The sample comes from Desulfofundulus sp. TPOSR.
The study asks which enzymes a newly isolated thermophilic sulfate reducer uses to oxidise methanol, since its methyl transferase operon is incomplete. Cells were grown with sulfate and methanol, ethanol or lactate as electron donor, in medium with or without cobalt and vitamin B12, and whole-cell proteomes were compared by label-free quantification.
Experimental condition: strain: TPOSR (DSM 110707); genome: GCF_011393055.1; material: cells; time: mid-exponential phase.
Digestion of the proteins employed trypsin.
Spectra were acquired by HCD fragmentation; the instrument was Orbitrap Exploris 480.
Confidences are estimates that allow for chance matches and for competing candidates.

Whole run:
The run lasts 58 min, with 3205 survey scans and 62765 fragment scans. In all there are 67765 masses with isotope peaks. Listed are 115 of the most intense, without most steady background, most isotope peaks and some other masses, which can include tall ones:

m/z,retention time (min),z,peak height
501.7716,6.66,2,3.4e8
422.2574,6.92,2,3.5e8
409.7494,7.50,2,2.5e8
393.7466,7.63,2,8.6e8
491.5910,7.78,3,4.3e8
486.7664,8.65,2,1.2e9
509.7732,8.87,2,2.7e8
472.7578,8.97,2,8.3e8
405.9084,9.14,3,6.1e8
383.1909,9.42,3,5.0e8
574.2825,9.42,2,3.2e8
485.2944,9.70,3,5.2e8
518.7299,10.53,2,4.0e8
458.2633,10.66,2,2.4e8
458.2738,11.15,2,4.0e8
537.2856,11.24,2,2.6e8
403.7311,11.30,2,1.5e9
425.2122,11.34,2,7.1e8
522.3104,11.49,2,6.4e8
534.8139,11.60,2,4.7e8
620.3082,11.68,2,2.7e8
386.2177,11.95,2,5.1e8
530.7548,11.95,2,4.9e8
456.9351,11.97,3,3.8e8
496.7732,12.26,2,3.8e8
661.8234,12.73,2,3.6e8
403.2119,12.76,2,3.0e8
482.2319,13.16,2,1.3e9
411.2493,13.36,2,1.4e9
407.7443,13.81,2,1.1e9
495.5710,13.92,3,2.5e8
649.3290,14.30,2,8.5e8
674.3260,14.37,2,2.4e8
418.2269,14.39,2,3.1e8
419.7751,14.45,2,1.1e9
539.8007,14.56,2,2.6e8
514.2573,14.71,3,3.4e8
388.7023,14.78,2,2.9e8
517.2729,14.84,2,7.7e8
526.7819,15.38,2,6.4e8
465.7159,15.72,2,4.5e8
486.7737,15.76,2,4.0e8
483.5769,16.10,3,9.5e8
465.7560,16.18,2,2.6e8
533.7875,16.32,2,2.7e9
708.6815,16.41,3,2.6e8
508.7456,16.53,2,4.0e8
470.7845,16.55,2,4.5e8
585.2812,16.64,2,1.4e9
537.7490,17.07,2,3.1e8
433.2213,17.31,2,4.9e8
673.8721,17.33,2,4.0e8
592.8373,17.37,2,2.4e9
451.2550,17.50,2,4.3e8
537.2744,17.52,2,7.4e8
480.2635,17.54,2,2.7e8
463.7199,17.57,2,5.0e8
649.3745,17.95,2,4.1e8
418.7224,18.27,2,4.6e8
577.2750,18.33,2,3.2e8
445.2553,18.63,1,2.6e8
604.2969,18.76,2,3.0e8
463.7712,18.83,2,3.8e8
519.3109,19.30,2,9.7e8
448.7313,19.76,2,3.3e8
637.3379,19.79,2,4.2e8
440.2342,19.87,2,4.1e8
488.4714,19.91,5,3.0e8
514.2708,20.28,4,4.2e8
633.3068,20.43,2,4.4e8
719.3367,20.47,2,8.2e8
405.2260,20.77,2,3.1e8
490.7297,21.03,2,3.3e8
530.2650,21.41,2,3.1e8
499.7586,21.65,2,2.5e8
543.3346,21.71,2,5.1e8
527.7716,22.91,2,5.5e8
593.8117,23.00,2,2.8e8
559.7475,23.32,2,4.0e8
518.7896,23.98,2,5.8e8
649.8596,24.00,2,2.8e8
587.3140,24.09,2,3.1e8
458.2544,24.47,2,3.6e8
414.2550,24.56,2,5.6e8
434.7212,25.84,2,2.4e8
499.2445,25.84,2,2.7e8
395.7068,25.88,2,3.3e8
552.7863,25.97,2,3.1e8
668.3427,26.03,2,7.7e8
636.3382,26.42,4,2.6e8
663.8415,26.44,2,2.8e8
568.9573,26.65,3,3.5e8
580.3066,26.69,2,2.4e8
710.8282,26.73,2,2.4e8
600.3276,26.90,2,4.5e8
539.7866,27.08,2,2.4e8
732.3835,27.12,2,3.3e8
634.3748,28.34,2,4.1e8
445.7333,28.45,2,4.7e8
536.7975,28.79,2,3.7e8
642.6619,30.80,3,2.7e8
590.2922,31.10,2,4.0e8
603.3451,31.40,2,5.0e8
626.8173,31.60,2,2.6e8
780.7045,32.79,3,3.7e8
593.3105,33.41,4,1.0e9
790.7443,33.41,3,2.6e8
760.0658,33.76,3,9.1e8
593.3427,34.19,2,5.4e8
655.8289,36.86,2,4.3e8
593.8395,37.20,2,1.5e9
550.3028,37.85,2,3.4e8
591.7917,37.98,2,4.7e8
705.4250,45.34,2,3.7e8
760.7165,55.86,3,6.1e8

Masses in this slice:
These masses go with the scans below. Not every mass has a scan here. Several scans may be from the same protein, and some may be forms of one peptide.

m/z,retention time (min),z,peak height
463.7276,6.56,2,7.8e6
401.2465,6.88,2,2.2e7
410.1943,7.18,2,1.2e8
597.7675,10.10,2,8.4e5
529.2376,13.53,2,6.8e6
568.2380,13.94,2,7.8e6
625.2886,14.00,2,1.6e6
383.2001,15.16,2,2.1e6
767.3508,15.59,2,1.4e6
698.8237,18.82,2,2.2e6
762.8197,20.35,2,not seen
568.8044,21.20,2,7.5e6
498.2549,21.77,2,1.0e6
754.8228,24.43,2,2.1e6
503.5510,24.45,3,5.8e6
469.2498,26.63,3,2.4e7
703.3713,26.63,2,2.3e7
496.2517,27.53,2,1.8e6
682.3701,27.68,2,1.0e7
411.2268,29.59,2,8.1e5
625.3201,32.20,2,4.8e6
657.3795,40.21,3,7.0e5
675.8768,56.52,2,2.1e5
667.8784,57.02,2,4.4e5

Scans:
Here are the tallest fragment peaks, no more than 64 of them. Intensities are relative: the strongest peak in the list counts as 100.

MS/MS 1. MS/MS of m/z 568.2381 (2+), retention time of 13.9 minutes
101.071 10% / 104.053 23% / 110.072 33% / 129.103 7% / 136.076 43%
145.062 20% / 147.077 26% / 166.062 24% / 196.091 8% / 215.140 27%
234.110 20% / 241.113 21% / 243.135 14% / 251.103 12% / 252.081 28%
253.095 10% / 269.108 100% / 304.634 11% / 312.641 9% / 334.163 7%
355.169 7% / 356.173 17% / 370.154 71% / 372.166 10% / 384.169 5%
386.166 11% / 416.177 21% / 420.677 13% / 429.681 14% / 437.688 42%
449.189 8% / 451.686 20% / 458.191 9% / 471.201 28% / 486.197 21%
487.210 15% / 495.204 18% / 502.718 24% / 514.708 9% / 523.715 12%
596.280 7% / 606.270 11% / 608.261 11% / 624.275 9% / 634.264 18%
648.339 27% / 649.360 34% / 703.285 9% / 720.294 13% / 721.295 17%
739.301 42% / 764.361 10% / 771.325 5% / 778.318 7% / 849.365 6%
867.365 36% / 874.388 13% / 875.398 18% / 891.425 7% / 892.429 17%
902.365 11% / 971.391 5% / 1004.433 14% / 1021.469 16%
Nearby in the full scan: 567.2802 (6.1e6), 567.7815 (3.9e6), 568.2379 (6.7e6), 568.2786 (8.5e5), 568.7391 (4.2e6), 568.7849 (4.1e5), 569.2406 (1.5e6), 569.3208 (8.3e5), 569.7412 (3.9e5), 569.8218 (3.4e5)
Candidate sequences: {"MHFAHDYSGA": "99%"}
Marked peaks:
imm. M: 104.05
imm. H: 110.07
imm. Y: 136.08
SG internal: 145.06
y2: 147.08
y3: 234.11
a2: 241.11
YS internal: 251.10
HD internal: 253.10
b2: 269.11
b5^2: 312.64
HFA internal: 356.17
b6^2: 370.15
b3: 416.18
b7^2: 451.69
FAHD internal: 471.20
b8-H2O^2: 486.20
b4: 487.21
b8^2: 495.20
y9^2: 502.72
b9-H2O^2: 514.71
b9^2: 523.72
a5: 596.28
b5-H2O: 606.27
b5: 624.28
y7: 720.29
b6-H2O: 721.30
b6: 739.30
y8-H2O: 849.37
y8: 867.37
b7: 902.37
b8-H2O: 971.39
y9: 1004.43

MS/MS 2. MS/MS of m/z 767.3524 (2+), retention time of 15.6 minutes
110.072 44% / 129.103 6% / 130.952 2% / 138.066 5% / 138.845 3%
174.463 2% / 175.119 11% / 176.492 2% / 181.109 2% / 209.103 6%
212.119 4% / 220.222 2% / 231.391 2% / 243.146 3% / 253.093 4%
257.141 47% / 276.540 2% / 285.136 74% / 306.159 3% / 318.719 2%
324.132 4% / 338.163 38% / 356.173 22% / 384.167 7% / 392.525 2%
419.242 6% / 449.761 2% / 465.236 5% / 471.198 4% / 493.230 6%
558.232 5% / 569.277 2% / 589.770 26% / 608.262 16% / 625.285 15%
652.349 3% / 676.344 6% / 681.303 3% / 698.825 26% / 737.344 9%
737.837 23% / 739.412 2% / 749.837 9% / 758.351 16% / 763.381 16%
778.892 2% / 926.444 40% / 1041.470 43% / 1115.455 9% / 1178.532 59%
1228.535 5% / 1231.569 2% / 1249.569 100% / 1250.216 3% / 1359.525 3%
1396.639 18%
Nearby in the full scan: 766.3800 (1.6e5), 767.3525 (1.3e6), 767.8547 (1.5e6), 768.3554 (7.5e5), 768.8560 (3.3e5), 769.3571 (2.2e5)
Candidate sequences: {"HFAHDYSGAEIMR": "99%"}
Marked peaks:
imm. H: 110.07
y1: 175.12
AH-CO internal: 181.11
AH internal: 209.10
HD internal: 253.09
a2: 257.14
b2: 285.14
y2: 306.16
AHD internal: 324.13
b3-H2O: 338.16
b3: 356.17
y3: 419.24
a4: 465.24
FAHD internal: 471.20
b4: 493.23
b10^2: 558.23
y10^2: 589.77
b5: 608.26
y11^2: 625.29
y6: 676.34
y12^2: 698.83
precursor-H2O^2: 758.35
y7: 763.38
y8: 926.44
y9: 1041.47
b10: 1115.46
y10: 1178.53
b11: 1228.54
y11-H2O: 1231.57
y11: 1249.57
y12: 1396.64

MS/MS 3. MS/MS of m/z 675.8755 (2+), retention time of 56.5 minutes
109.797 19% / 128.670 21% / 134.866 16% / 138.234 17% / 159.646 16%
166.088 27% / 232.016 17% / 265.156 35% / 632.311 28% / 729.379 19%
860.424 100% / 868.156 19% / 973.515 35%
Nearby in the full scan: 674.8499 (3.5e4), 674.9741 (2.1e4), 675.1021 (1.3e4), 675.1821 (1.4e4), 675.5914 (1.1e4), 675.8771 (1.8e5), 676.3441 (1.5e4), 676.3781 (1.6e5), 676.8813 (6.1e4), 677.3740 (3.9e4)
Candidate sequences: {"LM[+15.9949]GNSLLDIIVF": "90%"}
Marked peaks:
y1: 166.09
y2: 265.16
b6: 632.31
b8: 860.42
b9: 973.52

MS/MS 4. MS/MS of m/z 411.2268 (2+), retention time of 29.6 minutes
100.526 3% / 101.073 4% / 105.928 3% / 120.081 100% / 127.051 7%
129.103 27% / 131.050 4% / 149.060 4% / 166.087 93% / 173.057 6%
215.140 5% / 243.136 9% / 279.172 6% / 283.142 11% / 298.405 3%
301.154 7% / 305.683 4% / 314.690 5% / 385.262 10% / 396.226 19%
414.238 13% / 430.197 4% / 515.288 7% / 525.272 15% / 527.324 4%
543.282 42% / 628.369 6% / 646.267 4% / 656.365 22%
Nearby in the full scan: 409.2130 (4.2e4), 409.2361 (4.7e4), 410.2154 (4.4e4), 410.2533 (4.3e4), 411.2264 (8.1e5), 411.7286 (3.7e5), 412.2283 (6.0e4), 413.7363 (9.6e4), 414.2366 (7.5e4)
Candidate sequences: {"GDKIELF": "98%"}
Marked peaks:
imm. F: 120.08
y1: 166.09
b2: 173.06
IE-CO internal: 215.14
IE internal: 243.14
y2: 279.17
b3-H2O: 283.14
b3: 301.15
b4-H2O: 396.23
b4: 414.24
a5: 515.29
b5-H2O: 525.27
b5: 543.28
a6: 628.37
b6: 656.37

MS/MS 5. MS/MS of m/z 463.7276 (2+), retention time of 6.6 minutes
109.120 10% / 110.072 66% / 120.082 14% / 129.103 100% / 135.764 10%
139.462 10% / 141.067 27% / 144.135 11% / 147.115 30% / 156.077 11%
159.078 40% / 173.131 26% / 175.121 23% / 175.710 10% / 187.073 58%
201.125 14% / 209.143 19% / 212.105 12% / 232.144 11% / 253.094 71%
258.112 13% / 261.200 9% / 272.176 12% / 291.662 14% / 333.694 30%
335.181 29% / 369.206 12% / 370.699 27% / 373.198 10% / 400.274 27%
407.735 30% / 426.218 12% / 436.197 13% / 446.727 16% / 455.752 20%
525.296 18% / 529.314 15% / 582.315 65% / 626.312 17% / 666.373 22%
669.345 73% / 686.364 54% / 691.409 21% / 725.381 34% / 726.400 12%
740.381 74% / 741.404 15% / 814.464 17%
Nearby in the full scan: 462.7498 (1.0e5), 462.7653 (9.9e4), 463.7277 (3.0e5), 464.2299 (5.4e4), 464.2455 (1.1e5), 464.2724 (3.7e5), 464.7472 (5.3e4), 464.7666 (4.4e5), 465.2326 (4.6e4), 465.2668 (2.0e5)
Candidate sequences: {"GEASGGVHGR": "99%"}
Marked peaks:
imm. H: 110.07
a2: 159.08
y1: 175.12
b2: 187.07
y2: 232.14
b3: 258.11
y6^2: 291.66
y7^2: 335.18
y3: 369.21
y8^2: 370.70
y9-H2O^2: 426.22
y5: 525.30
y6: 582.32
y7: 669.35
y8: 740.38

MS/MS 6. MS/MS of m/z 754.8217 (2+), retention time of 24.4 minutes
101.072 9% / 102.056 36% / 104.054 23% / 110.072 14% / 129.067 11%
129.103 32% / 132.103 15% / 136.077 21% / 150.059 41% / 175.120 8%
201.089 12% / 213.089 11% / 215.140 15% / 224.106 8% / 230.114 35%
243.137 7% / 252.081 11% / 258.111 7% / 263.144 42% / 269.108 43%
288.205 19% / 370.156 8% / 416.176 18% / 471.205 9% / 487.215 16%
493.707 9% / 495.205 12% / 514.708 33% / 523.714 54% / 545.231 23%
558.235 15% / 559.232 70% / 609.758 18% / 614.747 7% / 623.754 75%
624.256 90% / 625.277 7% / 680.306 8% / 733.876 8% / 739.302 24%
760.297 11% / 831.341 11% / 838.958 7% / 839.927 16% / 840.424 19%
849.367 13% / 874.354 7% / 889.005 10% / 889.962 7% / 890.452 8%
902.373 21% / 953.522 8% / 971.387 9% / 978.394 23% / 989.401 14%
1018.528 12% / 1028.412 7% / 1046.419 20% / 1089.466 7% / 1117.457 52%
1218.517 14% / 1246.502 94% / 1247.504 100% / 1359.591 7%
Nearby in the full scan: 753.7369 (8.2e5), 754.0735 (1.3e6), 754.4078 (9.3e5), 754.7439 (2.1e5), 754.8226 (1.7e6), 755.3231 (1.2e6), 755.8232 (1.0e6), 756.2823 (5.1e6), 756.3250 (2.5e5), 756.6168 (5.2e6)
Against scan 1, this peptide measures about 373.17 Da heavier. The peaks in common include that scan's b2, b3, b4, b6, b6^2, b7, b8^2 and b9^2.
Candidate sequences: {"MHFAHDYSGAEIM": "99%"}
Marked peaks:
GA-CO internal: 101.07
imm. E: 102.06
imm. M: 104.05
imm. H: 110.07
GA internal: 129.07
imm. Y: 136.08
y1: 150.06
AE internal: 201.09
EI-CO internal: 215.14
EI internal: 243.14
GAE internal: 258.11
y2: 263.14
b2: 269.11
b6^2: 370.16
b3: 416.18
FAHD internal: 471.21
b4: 487.22
b8^2: 495.21
b9-H2O^2: 514.71
b9^2: 523.71
b10^2: 559.23
b11-H2O^2: 614.75
b11^2: 623.75
b11^2 13C: 624.26
b6: 739.30
b7: 902.37
b8-H2O: 971.39
b8: 989.40
b9-H2O: 1028.41
b9: 1046.42
a10: 1089.47
b10: 1117.46
b11: 1246.50
b11 13C: 1247.50
b12: 1359.59

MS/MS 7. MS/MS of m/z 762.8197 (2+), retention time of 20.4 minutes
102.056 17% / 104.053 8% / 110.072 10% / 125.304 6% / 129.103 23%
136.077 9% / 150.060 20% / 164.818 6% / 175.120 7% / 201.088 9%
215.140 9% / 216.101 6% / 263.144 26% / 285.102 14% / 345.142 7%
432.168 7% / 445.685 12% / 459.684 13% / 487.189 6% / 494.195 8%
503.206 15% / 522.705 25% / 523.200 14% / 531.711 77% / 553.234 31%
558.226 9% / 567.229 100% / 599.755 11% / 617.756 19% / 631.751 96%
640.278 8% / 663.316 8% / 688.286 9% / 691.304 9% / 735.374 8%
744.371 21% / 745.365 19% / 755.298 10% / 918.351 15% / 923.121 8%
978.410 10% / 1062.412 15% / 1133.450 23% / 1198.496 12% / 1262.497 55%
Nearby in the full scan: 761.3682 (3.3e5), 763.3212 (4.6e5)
Against scan 6, this peptide measures about 16.00 Da heavier. Shared peaks include scan 6's y1 and y2. Shifted by that mass: scan 6's b2 to 285.10, b3 to 432.17, b4 to 503.21, b6 to 755.30, b7 to 918.35.
Candidate sequences: {"M[+15.9949]HFAHDYSGAEIM": "85%", "MH[+15.9949]FAHDYSGAEIM": "10%"}
Marked peaks, taking the likeliest candidate:
imm. E: 102.06
imm. M: 104.05
imm. H: 110.07
imm. Y: 136.08
y1: 150.06
AE internal: 201.09
SGA internal: 216.10
y2: 263.14
b2: 285.10
SGAE internal: 345.14
b3: 432.17
b7^2: 459.68
b8-H2O^2: 494.20
b4: 503.21
b9-H2O^2: 522.71
b9^2: 531.71
b10-H2O^2: 558.23
b10^2: 567.23
b11^2: 631.75
b12^2: 688.29
b6: 755.30
b7: 918.35
b9: 1062.41
b10: 1133.45
b11-CH4SO: 1198.50
b11: 1262.50

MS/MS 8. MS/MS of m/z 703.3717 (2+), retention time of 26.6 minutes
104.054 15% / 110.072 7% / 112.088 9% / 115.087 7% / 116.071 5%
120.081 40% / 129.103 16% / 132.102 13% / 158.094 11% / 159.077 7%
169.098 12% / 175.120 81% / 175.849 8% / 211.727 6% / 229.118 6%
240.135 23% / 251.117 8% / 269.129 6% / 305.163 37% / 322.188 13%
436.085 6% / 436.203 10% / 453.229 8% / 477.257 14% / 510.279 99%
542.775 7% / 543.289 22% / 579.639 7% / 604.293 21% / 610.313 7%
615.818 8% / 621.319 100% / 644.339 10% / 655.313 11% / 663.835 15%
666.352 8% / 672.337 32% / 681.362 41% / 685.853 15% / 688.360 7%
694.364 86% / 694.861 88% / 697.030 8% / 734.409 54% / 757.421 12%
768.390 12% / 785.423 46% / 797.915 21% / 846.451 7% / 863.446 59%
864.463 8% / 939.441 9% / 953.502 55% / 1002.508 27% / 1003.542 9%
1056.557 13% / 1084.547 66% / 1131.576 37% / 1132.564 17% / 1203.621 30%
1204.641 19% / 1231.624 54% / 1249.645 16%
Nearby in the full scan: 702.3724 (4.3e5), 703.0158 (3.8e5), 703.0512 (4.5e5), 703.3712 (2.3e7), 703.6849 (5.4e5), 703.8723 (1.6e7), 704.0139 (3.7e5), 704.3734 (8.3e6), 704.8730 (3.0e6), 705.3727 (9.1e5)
Candidate sequences: {"GTVERELPAMFR": "99%"}
Marked peaks:
imm. M: 104.05
imm. R-NH3: 112.09
imm. F: 120.08
y1-NH3: 158.09
b2: 159.08
PA internal: 169.10
y1: 175.12
VE internal: 229.12
b3-H2O: 240.14
y2-NH3: 305.16
y2: 322.19
y3-NH3: 436.20
y3: 453.23
b9^2: 477.26
y8^2: 510.28
b10^2: 542.78
b5: 543.29
y5-NH3: 604.29
y10-NH3^2: 615.82
y5: 621.32
a6: 644.34
b6-NH3: 655.31
y11-NH3^2: 666.35
b6: 672.34
precursor-H2O^2: 694.36
precursor-NH3^2: 694.86
y6: 734.41
a7: 757.42
b7-NH3: 768.39
b7: 785.42
y7: 863.45
b8-H2O: 864.46
b9: 953.50
y8-NH3: 1002.51
a10: 1056.56
b10: 1084.55
y9-NH3: 1131.58
a11: 1203.62
b11: 1231.62

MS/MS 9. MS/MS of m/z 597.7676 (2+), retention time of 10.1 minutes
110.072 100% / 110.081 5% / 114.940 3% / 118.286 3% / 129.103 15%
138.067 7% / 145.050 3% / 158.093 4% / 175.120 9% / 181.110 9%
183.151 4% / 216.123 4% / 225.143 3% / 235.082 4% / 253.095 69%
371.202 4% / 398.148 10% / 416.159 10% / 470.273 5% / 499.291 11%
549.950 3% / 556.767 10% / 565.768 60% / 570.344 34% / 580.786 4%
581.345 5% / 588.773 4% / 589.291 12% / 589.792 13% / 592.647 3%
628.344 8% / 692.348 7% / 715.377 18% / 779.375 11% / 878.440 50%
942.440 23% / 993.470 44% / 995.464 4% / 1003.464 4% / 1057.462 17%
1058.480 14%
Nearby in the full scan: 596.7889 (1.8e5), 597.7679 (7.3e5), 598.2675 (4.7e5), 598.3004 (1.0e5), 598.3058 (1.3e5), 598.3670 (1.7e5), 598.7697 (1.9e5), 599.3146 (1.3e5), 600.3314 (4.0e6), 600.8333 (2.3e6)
Candidate sequences: {"HDYSGAEIM[+15.9949]R": "99%"}
Marked peaks:
imm. H: 110.07
y1-NH3: 158.09
y1: 175.12
b2-H2O: 235.08
b2: 253.10
b3-H2O: 398.15
b3: 416.16
precursor-CH4SO^2: 565.77
y6-CH4SO: 628.34
y6: 692.35
y7-CH4SO: 715.38
y7: 779.38
y8-CH4SO: 878.44
y8: 942.44
y9-CH4SO: 993.47
y9: 1057.46

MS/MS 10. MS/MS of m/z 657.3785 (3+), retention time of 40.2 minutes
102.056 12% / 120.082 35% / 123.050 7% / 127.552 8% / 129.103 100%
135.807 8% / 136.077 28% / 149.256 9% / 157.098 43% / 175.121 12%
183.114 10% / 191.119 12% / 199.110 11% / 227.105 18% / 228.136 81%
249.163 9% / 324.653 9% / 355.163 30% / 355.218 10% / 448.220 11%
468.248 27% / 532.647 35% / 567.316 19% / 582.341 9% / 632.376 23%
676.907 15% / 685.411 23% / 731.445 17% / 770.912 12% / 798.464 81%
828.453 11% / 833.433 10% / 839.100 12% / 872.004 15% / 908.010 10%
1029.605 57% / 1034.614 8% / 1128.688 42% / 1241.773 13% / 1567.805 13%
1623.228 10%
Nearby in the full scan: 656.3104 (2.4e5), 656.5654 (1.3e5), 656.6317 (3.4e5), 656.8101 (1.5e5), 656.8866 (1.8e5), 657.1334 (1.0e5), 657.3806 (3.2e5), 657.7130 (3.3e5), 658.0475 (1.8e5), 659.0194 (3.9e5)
Candidate sequences: {"GVAFPEQIVGQLVTEKVR": "99%"}
Marked peaks:
imm. E: 102.06
imm. F: 120.08
a2: 129.10
b2: 157.10
y1: 175.12
PE-CO internal: 199.11
PE internal: 227.11
b3: 228.14
PEQ internal: 355.16
PEQI internal: 468.25
PEQIV internal: 567.32
y5: 632.38
y12-NH3^2: 676.91
y12^2: 685.41
y6: 731.45
y14^2: 798.46
y15^2: 872.00
y9: 1029.61
y10: 1128.69
y11: 1241.77

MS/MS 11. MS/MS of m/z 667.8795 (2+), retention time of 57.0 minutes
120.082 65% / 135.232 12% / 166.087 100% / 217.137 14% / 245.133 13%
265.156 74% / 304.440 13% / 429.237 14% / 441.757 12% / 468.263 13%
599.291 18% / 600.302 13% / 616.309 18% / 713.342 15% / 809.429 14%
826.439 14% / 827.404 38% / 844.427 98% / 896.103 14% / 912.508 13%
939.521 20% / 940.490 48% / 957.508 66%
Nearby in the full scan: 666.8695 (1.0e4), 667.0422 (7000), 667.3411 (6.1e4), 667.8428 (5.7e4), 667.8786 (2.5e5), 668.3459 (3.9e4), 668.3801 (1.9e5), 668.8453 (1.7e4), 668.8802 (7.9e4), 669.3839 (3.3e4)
Against scan 3, this peptide measures about 15.99 Da lighter. The peaks in common include that scan's y1 and y2. Moved by the same mass: scan 3's b6 to 616.31, b8 to 844.43, b9 to 957.51.
Candidate sequences: {"LMGNSLLDIIVF": "99%"}
Marked peaks:
imm. F: 120.08
y1: 166.09
a2: 217.14
b2: 245.13
y2: 265.16
SLLD internal: 429.24
b6-NH3: 599.29
b6: 616.31
b8-NH3: 827.40
b8: 844.43
b9-NH3: 940.49
b9: 957.51

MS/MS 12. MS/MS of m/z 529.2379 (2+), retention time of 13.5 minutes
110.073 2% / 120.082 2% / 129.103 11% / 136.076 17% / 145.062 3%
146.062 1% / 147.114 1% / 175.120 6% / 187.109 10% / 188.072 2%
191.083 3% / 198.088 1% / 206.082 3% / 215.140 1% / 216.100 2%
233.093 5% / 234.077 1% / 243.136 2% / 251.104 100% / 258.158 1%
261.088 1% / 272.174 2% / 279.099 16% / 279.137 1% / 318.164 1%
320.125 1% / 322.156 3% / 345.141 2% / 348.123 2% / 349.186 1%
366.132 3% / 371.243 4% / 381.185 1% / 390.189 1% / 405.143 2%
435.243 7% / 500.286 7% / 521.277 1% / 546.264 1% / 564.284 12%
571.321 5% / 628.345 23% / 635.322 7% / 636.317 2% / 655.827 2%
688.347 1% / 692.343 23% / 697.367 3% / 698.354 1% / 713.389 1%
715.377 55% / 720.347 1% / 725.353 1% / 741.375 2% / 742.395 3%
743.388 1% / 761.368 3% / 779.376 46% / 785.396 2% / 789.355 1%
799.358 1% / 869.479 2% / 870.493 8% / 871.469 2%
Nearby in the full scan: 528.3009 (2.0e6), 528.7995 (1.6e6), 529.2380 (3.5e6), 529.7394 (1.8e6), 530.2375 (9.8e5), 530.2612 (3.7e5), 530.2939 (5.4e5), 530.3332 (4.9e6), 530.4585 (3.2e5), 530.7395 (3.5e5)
Relative to scan 9, the neutral mass is about 137.06 Da lighter. Recurring here: scan 9's y1, y6 and y7. Shifted by that mass: scan 9's b3 to 279.10 (b2 here).
Candidate sequences: {"DYSGAEIM[+15.9949]R": "99%"}
Marked peaks:
imm. Y: 136.08
SG internal: 145.06
y1: 175.12
SGA-H2O internal: 198.09
EI-CO internal: 215.14
SGA internal: 216.10
EI internal: 243.14
a2: 251.10
y2-CH4SO: 258.16
b2-H2O: 261.09
b2: 279.10
y5^2: 318.16
y2: 322.16
SGAE internal: 345.14
b3-H2O: 348.12
b3: 366.13
y3-CH4SO: 371.24
y7-H2O^2: 381.19
y7^2: 390.19
b4-H2O: 405.14
y3: 435.24
y4-CH4SO: 500.29
y4: 564.28
y5-CH4SO: 571.32
y6-CH4SO: 628.35
y5: 635.32
y6: 692.34
y7-CH4SO: 715.38
y7-H2O: 761.37
y7: 779.38

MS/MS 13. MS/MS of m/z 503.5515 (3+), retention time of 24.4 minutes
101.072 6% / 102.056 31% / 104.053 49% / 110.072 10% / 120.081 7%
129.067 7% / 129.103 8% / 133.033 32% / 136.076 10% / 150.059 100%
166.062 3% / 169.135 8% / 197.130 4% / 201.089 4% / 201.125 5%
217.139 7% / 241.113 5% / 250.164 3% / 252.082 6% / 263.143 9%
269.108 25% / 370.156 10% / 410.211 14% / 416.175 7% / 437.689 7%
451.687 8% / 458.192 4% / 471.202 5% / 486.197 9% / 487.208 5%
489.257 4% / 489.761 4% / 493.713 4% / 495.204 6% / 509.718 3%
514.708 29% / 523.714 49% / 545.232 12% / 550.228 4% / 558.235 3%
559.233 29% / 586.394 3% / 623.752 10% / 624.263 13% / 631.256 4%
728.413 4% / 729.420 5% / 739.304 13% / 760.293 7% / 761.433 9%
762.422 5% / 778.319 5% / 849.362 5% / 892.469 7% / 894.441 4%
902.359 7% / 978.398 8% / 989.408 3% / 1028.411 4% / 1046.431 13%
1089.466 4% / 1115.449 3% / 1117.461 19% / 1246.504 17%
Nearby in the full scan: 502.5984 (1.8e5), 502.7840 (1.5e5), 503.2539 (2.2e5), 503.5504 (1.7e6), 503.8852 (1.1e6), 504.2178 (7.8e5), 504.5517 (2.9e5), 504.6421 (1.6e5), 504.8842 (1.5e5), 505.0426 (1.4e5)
The same neutral mass as scan 6, in a different charge state and at about the same time. Recurring here: that scan's b9, b9^2, b10, b10^2, b11, b11^2, y1 and y2.
Candidate sequences: {"MHFAHDYSGAEIM": "99%"}
Marked peaks:
GA-CO internal: 101.07
imm. E: 102.06
imm. M: 104.05
imm. H: 110.07
imm. F: 120.08
GA internal: 129.07
imm. Y: 136.08
y1: 150.06
AE internal: 201.09
a2: 241.11
y2: 263.14
b2: 269.11
b6^2: 370.16
b3: 416.18
b7^2: 451.69
FAHD internal: 471.20
b8-H2O^2: 486.20
b4: 487.21
b8^2: 495.20
b9-H2O^2: 514.71
b9^2: 523.71
b10-H2O^2: 550.23
b10^2: 559.23
b11^2: 623.75
b6: 739.30
b7: 902.36
b8: 989.41
b9-H2O: 1028.41
b9: 1046.43
a10: 1089.47
b10: 1117.46
b11: 1246.50

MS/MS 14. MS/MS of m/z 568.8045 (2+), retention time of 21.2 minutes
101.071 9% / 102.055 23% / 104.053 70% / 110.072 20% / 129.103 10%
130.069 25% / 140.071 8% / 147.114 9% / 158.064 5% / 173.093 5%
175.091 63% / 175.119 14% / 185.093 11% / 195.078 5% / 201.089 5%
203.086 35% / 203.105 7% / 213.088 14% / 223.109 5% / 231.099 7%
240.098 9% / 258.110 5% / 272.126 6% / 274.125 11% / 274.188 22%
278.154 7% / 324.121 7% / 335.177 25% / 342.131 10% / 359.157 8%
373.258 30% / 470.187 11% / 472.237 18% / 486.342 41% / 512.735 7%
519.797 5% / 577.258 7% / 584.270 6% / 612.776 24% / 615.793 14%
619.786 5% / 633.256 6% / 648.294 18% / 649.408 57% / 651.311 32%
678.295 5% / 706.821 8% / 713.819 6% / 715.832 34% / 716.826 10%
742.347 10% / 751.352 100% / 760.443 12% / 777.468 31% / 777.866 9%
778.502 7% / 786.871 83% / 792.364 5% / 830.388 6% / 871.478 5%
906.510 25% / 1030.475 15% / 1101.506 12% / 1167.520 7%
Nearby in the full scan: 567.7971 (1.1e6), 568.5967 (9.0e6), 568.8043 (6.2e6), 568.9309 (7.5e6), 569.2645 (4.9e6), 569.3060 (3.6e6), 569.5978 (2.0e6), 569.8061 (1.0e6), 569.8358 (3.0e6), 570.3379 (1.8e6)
Candidate sequences: {"ETEQYLVVR": "99%"}
Marked peaks:
imm. Q: 101.07
a1: 102.06
y1: 175.12
a2: 203.11
b2-H2O: 213.09
b2: 231.10
y2: 274.19
b3-H2O: 342.13
TEQ internal: 359.16
y3: 373.26
b4-H2O: 470.19
y4: 486.34
b5-H2O: 633.26
y5: 649.41
y6-NH3: 760.44
y6: 777.47
y7: 906.51

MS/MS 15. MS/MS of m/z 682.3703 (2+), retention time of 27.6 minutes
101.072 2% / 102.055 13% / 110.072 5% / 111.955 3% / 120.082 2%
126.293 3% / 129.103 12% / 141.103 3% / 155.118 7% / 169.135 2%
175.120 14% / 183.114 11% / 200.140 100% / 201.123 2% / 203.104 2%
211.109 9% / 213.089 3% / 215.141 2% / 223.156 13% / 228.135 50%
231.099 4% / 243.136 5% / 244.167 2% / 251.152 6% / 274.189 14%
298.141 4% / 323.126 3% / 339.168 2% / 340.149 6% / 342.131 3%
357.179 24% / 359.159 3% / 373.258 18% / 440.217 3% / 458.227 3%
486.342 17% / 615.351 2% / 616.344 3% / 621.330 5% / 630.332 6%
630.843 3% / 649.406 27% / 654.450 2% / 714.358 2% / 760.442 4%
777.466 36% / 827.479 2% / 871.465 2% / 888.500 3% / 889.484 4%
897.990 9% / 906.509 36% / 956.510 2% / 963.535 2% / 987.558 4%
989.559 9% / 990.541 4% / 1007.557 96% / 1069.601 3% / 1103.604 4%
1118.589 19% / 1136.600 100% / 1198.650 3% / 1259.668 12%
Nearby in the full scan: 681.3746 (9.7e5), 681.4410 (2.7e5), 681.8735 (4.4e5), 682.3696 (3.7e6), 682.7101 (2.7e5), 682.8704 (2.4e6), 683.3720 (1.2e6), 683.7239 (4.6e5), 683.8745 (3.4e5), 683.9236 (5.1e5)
Against scan 14, this peptide measures about 227.13 Da heavier. Shared peaks include that scan's y1, y2, y3, y4, y5, y6 and y7. Moved by the same mass: scan 14's b2 to 458.23 (b4 here).
Candidate sequences: {"NLETEQYLVVR": "99%"}
Marked peaks:
imm. Q: 101.07
imm. E: 102.06
y1: 175.12
a2: 200.14
ET-CO internal: 203.10
b2-NH3: 211.11
ET-H2O internal: 213.09
LE-CO internal: 215.14
b2: 228.14
ET internal: 231.10
LE internal: 243.14
y2: 274.19
b3-H2O: 339.17
b3-NH3: 340.15
b3: 357.18
TEQ internal: 359.16
y3: 373.26
b4-H2O: 440.22
b4: 458.23
y4: 486.34
y10-H2O^2: 616.34
y5: 649.41
y6-NH3: 760.44
y6: 777.47
y7-H2O: 888.50
y7-NH3: 889.48
y7: 906.51
y8: 1007.56
y9-H2O: 1118.59
y9: 1136.60

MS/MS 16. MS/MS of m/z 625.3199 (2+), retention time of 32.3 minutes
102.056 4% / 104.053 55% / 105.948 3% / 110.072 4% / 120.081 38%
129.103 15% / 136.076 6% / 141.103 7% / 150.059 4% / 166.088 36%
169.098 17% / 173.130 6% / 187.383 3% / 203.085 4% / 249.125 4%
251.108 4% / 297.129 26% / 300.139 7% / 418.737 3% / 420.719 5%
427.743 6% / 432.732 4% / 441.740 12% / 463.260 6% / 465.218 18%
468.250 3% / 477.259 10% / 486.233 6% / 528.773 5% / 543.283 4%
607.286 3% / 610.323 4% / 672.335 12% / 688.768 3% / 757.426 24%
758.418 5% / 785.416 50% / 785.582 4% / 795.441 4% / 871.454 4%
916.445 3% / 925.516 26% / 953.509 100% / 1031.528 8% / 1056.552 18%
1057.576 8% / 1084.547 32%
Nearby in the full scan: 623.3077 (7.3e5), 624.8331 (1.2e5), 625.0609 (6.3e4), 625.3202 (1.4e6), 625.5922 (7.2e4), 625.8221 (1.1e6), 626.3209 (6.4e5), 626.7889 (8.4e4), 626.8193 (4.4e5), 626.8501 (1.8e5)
Relative to scan 8, this peptide measures about 156.10 Da lighter. Recurring here: that scan's b6, b7, b9, b9^2 and b10. Shifted by that mass: that scan's y2 to 166.09 (y1 here), y3 to 297.13 (y2 here), y5 to 465.22 (y4 here).
Candidate sequences: {"GTVERELPAMF": "98%"}
Marked peaks:
imm. E: 102.06
imm. M: 104.05
imm. F: 120.08
PA-CO internal: 141.10
y1: 166.09
PA internal: 169.10
AM internal: 203.09
y2: 297.13
PAM internal: 300.14
b8-H2O^2: 432.73
b8^2: 441.74
y4: 465.22
b9-H2O^2: 468.25
b9^2: 477.26
b6: 672.34
a7: 757.43
b7: 785.42
a9: 925.52
b9: 953.51
a10: 1056.55
b10: 1084.55

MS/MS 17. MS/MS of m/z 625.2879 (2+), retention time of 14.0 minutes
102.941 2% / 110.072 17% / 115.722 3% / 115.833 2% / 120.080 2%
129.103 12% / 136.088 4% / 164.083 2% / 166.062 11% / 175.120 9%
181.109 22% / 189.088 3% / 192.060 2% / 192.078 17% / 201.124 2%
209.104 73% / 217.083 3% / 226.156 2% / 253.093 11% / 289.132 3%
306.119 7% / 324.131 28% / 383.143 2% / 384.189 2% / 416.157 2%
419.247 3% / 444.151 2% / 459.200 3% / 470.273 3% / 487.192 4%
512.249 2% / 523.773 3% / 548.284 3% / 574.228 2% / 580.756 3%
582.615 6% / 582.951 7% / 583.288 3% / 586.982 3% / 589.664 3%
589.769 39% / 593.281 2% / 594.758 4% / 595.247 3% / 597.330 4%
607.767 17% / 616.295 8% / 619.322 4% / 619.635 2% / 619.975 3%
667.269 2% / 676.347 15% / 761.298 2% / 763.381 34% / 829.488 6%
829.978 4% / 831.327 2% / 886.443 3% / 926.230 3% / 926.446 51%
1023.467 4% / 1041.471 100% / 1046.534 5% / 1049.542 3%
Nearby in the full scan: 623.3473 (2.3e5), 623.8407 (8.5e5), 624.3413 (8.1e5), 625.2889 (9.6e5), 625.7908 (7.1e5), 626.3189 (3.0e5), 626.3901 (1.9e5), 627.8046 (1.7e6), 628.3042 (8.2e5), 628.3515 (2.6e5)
Relative to scan 2, the neutral mass is about 284.13 Da lighter. The peaks in common include that scan's y1, y3, y6, y7, y8, y9 and y10^2. Moved by the same mass: scan 2's b4 to 209.10 (b2 here), b5 to 324.13 (b3 here), b10 to 831.33 (b8 here).
Candidate sequences: {"AHDYSGAEIMR": "99%"}
Marked peaks:
imm. H: 110.07
y1: 175.12
a2: 181.11
b2: 209.10
HD internal: 253.09
y2-NH3: 289.13
b3-H2O: 306.12
b3: 324.13
HDY internal: 416.16
y3: 419.25
a4: 459.20
b4: 487.19
y4: 548.28
b5: 574.23
y10^2: 589.77
y5: 619.32
y6: 676.35
y7: 763.38
b8: 831.33
y8: 926.45
y9-H2O: 1023.47
y9: 1041.47

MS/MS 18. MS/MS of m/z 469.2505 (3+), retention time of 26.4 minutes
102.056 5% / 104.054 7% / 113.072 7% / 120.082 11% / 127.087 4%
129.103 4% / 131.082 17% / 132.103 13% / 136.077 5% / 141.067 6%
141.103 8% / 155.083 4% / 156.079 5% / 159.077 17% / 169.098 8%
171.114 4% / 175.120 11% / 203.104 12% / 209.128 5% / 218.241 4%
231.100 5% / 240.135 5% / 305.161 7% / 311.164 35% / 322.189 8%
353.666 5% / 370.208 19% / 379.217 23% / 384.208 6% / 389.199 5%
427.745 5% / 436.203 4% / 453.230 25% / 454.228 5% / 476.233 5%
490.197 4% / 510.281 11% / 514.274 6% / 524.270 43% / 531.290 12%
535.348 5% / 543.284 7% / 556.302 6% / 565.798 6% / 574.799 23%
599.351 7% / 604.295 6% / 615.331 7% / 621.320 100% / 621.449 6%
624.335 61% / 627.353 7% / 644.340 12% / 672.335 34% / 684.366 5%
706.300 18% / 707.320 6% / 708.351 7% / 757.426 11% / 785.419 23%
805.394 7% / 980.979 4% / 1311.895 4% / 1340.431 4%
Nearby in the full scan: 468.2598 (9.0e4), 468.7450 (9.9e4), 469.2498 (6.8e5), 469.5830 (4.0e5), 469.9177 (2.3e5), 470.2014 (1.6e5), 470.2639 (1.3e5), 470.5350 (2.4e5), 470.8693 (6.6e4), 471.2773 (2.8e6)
The same neutral mass as scan 8, in a different charge state and at about the same time. Shared peaks include scan 8's b5, b6, b7, y1, y2, y3, y5 and y8^2.
Candidate sequences: {"GTVERELPAMFR": "99%"}
Marked peaks:
imm. E: 102.06
imm. M: 104.05
imm. F: 120.08
a2: 131.08
b2-H2O: 141.07
PA-CO internal: 141.10
b2: 159.08
PA internal: 169.10
y1: 175.12
b3-H2O: 240.14
y2-NH3: 305.16
y5^2: 311.16
y2: 322.19
b7-H2O^2: 384.21
y3-NH3: 436.20
y3: 453.23
y8^2: 510.28
y4: 524.27
b5: 543.28
y9-H2O^2: 565.80
y9^2: 574.80
y5-NH3: 604.30
y10-H2O^2: 615.33
y5: 621.32
y10^2: 624.34
a6: 644.34
b6: 672.34
a7: 757.43
b7: 785.42

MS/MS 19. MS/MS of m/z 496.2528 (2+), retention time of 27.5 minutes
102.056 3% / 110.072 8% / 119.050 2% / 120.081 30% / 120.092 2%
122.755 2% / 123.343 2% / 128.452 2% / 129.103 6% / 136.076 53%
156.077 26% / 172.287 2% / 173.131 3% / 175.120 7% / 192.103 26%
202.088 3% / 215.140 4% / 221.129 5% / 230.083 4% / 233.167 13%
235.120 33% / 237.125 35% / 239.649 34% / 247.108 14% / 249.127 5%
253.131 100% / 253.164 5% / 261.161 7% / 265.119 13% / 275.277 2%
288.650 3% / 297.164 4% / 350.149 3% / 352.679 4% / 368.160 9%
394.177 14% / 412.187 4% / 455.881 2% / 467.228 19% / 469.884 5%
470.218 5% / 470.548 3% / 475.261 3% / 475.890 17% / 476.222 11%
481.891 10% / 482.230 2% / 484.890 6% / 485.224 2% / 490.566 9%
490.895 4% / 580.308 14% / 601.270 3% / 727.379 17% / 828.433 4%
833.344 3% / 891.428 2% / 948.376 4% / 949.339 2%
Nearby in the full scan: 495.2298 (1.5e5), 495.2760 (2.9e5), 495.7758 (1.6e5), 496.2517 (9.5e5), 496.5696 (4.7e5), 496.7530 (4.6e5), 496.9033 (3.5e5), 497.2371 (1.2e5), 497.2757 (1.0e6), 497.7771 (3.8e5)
Candidate sequences: {"YTFIVDPH": "99%"}
Marked peaks:
imm. H: 110.07
imm. F: 120.08
imm. Y: 136.08
y1: 156.08
FI-CO internal: 233.17
y2-H2O: 235.12
a2: 237.13
b2-H2O: 247.11
y2: 253.13
FI internal: 261.16
b2: 265.12
y3-H2O: 350.15
y3: 368.16
b3-H2O: 394.18
b3: 412.19
y4: 467.23
FIVD internal: 475.26
y5: 580.31
y6: 727.38
y7: 828.43

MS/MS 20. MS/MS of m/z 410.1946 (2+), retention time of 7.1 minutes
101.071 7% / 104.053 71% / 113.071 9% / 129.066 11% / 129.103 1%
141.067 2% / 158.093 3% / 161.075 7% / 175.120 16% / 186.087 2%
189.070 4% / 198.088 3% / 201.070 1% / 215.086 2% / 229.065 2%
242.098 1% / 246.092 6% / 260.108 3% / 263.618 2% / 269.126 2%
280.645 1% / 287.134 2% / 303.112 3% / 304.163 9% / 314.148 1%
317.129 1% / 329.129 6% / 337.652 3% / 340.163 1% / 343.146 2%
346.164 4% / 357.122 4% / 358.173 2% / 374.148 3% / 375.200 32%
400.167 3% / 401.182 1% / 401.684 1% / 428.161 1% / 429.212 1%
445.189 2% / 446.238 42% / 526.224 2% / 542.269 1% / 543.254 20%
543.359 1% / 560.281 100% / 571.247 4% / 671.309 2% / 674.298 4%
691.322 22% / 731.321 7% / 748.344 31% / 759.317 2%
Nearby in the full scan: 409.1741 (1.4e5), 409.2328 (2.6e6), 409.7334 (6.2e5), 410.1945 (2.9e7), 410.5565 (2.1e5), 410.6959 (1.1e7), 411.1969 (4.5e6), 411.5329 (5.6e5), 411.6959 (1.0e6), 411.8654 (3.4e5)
Candidate sequences: {"AGMNAAER": "99%"}
Marked peaks:
a2: 101.07
imm. M: 104.05
b2: 129.07
y1-NH3: 158.09
GM-CO internal: 161.08
y1: 175.12
NA internal: 186.09
GM internal: 189.07
b3-H2O: 242.10
MN internal: 246.09
b3: 260.11
y5^2: 280.65
y2-NH3: 287.13
GMN internal: 303.11
y2: 304.16
MNA internal: 317.13
y6-NH3^2: 337.65
y6^2: 346.16
b4-NH3: 357.12
y3-NH3: 358.17
b4: 374.15
y3: 375.20
precursor-NH3^2: 401.68
b5-NH3: 428.16
y4-NH3: 429.21
b5: 445.19
y4: 446.24
y5-H2O: 542.27
y5-NH3: 543.25
y5: 560.28
y6-NH3: 674.30
y6: 691.32
y7-NH3: 731.32
y7: 748.34

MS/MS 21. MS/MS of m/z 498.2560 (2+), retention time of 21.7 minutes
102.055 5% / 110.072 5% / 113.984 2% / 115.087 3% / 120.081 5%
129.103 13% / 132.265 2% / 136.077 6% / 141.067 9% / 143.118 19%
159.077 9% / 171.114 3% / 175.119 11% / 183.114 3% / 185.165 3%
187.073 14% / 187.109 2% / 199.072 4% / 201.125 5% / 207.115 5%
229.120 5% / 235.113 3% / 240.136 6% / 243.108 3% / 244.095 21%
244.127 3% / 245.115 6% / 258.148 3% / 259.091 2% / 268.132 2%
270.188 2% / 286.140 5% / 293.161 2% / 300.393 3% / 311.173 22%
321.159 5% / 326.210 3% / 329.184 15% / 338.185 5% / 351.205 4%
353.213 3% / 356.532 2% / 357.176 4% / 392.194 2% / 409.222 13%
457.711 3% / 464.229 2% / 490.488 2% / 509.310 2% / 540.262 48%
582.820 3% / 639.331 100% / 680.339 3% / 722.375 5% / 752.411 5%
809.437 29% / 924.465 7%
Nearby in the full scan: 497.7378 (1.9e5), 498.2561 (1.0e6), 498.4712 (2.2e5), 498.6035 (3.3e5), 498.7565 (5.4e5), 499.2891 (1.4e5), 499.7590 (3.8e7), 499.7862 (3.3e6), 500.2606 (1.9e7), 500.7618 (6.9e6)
Candidate sequences: {"ADGIVMAYR": "99%"}
Marked peaks:
imm. Y: 136.08
GI-CO internal: 143.12
a2: 159.08
GI internal: 171.11
y1: 175.12
b2: 187.07
b3: 244.10
DGI internal: 286.14
y2-NH3: 321.16
a4: 329.18
y2: 338.19
b4: 357.18
y3-NH3: 392.19
y3: 409.22
y4: 540.26
y5: 639.33
y6: 752.41
y7: 809.44
y8: 924.47

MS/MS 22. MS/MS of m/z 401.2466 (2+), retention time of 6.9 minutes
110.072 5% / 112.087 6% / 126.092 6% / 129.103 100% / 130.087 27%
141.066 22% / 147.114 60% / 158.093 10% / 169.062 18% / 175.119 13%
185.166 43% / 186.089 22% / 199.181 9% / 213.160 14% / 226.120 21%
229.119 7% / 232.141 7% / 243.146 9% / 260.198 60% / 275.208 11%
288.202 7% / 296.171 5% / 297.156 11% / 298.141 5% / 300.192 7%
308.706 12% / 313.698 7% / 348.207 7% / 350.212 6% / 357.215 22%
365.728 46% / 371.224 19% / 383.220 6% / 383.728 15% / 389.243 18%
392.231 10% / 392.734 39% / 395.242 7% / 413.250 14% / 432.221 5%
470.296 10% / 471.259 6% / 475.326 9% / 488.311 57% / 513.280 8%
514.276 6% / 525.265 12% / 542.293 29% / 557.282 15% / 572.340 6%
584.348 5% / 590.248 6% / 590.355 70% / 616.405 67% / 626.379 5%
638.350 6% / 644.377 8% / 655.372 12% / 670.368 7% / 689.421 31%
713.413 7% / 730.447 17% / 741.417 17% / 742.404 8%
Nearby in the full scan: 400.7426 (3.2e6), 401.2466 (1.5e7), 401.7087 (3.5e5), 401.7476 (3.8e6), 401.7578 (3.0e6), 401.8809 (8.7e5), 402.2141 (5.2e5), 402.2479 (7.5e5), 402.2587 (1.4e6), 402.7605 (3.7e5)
Candidate sequences: {"ANKVEIK": "99%"}
Marked peaks:
y1-H2O: 129.10
y1-NH3: 130.09
y1: 147.11
a2: 158.09
b2-NH3: 169.06
b2: 186.09
VE internal: 229.12
NK internal: 243.15
y2: 260.20
b3-H2O: 296.17
b3-NH3: 297.16
y5-NH3^2: 300.19
y5^2: 308.71
y6-NH3^2: 357.22
y6^2: 365.73
y3-H2O: 371.22
y3: 389.24
precursor-NH3^2: 392.73
b4-H2O: 395.24
b4: 413.25
y4-H2O: 470.30
NKVE internal: 471.26
y4: 488.31
b5-NH3: 525.27
b5: 542.29
y5: 616.41
b6-NH3: 638.35
b6: 655.37
y6-NH3: 713.41
y6: 730.45

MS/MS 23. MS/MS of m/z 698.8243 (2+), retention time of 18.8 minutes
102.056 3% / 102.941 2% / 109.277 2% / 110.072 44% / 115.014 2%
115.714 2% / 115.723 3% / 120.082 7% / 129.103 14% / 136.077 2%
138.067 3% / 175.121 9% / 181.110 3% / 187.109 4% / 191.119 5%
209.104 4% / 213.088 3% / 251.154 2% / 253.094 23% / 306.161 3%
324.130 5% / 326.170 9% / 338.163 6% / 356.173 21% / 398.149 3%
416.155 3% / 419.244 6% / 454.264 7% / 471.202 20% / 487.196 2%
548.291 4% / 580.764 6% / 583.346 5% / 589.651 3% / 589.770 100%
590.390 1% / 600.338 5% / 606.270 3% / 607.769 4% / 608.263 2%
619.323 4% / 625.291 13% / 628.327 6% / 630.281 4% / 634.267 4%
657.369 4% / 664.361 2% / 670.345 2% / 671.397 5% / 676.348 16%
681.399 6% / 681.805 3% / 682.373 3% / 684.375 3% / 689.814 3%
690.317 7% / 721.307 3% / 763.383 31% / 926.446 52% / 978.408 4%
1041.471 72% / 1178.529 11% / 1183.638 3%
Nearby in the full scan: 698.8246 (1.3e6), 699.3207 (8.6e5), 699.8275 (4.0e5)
Relative to scan 2, this peptide measures about 137.06 Da lighter. Recurring here: that scan's y3, y6, y7, y8, y9, y10, y10^2 and y11^2. Shifted by that mass: that scan's b4 to 356.17 (b3 here), b5 to 471.20 (b4 here), b10 to 978.41 (b9 here).
Candidate sequences: {"FAHDYSGAEIMR": "99%"}
Marked peaks:
imm. E: 102.06
imm. H: 110.07
imm. F: 120.08
imm. Y: 136.08
y1: 175.12
AH-CO internal: 181.11
a2: 191.12
AH internal: 209.10
HD internal: 253.09
y2: 306.16
AHD internal: 324.13
b3-H2O: 338.16
b3: 356.17
y3: 419.24
b4: 471.20
AHDY internal: 487.20
y4: 548.29
y10-H2O^2: 580.76
y10^2: 589.77
a5: 606.27
y5: 619.32
y11^2: 625.29
b5: 634.27
y6: 676.35
precursor-H2O^2: 689.81
precursor-NH3^2: 690.32
b6: 721.31
y7: 763.38
y8: 926.45
b9: 978.41
y9: 1041.47
y10: 1178.53

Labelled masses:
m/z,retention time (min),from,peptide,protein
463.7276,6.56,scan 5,GEASGGVHGR,Succinate dehydrogenase / fumarate reductase flavoprotein subunit (A0A1M6L904)
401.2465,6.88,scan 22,ANKVEIK,rplW
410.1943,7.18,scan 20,AGMNAAER,Succinate dehydrogenase / fumarate reductase flavoprotein subunit (A0A1M6L904)
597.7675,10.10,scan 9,HDYSGAEIM[+15.9949]R,Succinate dehydrogenase / fumarate reductase flavoprotein subunit (A0A1M6L904)
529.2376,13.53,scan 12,DYSGAEIM[+15.9949]R,Succinate dehydrogenase / fumarate reductase flavoprotein subunit (A0A1M6L904)
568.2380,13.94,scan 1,MHFAHDYSGA,Succinate dehydrogenase / fumarate reductase flavoprotein subunit (A0A1M6L904)
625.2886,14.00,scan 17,AHDYSGAEIMR,Succinate dehydrogenase / fumarate reductase flavoprotein subunit (A0A1M6L904)
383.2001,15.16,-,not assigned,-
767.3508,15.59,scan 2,HFAHDYSGAEIMR,Succinate dehydrogenase / fumarate reductase flavoprotein subunit (A0A1M6L904)
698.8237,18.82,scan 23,FAHDYSGAEIMR,Succinate dehydrogenase / fumarate reductase flavoprotein subunit (A0A1M6L904)
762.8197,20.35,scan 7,M[+15.9949]HFAHDYSGAEIM (site uncertain),Succinate dehydrogenase / fumarate reductase flavoprotein subunit (A0A1M6L904)
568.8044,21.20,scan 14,ETEQYLVVR,Succinate dehydrogenase / fumarate reductase flavoprotein subunit (A0A1M6L904)
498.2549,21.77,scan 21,ADGIVMAYR,Succinate dehydrogenase / fumarate reductase flavoprotein subunit (A0A1M6L904)
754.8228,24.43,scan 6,MHFAHDYSGAEIM,Succinate dehydrogenase / fumarate reductase flavoprotein subunit (A0A1M6L904)
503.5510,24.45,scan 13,MHFAHDYSGAEIM,Succinate dehydrogenase / fumarate reductase flavoprotein subunit (A0A1M6L904)
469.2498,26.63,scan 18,GTVERELPAMFR,Succinate dehydrogenase / fumarate reductase flavoprotein subunit (A0A1M6L904)
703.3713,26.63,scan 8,GTVERELPAMFR,Succinate dehydrogenase / fumarate reductase flavoprotein subunit (A0A1M6L904)
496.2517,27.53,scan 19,YTFIVDPH,rplW
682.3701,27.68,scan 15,NLETEQYLVVR,Succinate dehydrogenase / fumarate reductase flavoprotein subunit (A0A1M6L904)
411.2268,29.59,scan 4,GDKIELF,rplW
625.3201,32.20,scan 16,GTVERELPAMF,Succinate dehydrogenase / fumarate reductase flavoprotein subunit (A0A1M6L904)
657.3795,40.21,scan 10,GVAFPEQIVGQLVTEKVR,Succinate dehydrogenase / fumarate reductase flavoprotein subunit (A0A1M6L904)
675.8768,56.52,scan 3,LM[+15.9949]GNSLLDIIVF,Succinate dehydrogenase / fumarate reductase flavoprotein subunit (A0A1M6L904)
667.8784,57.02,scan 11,LMGNSLLDIIVF,Succinate dehydrogenase / fumarate reductase flavoprotein subunit (A0A1M6L904)

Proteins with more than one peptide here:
- Scans 1, 2, 3, 5, 6, 7, 8, 9, 10, 11, 12, 13, 14, 15, 16, 17, 18, 20, 21 and 23: 16 peptides of Succinate dehydrogenase / fumarate reductase flavoprotein subunit (SAMN02745219_03089, A0A1M6L904, Desulfofundulus thermosubterraneus). These scans cover residues 207-220, 257-267, 296-304, 321-338, 400-411, 455-464, 467-478 and 482-489 of its 533 residues.
- Scans 4, 19 and 22: 3 peptides of Large ribosomal subunit protein uL23 (rplW, A0A1M6G810, Desulfofundulus thermosubterraneus). These scans cover residues 26-40 and 86-92 of its 95 residues.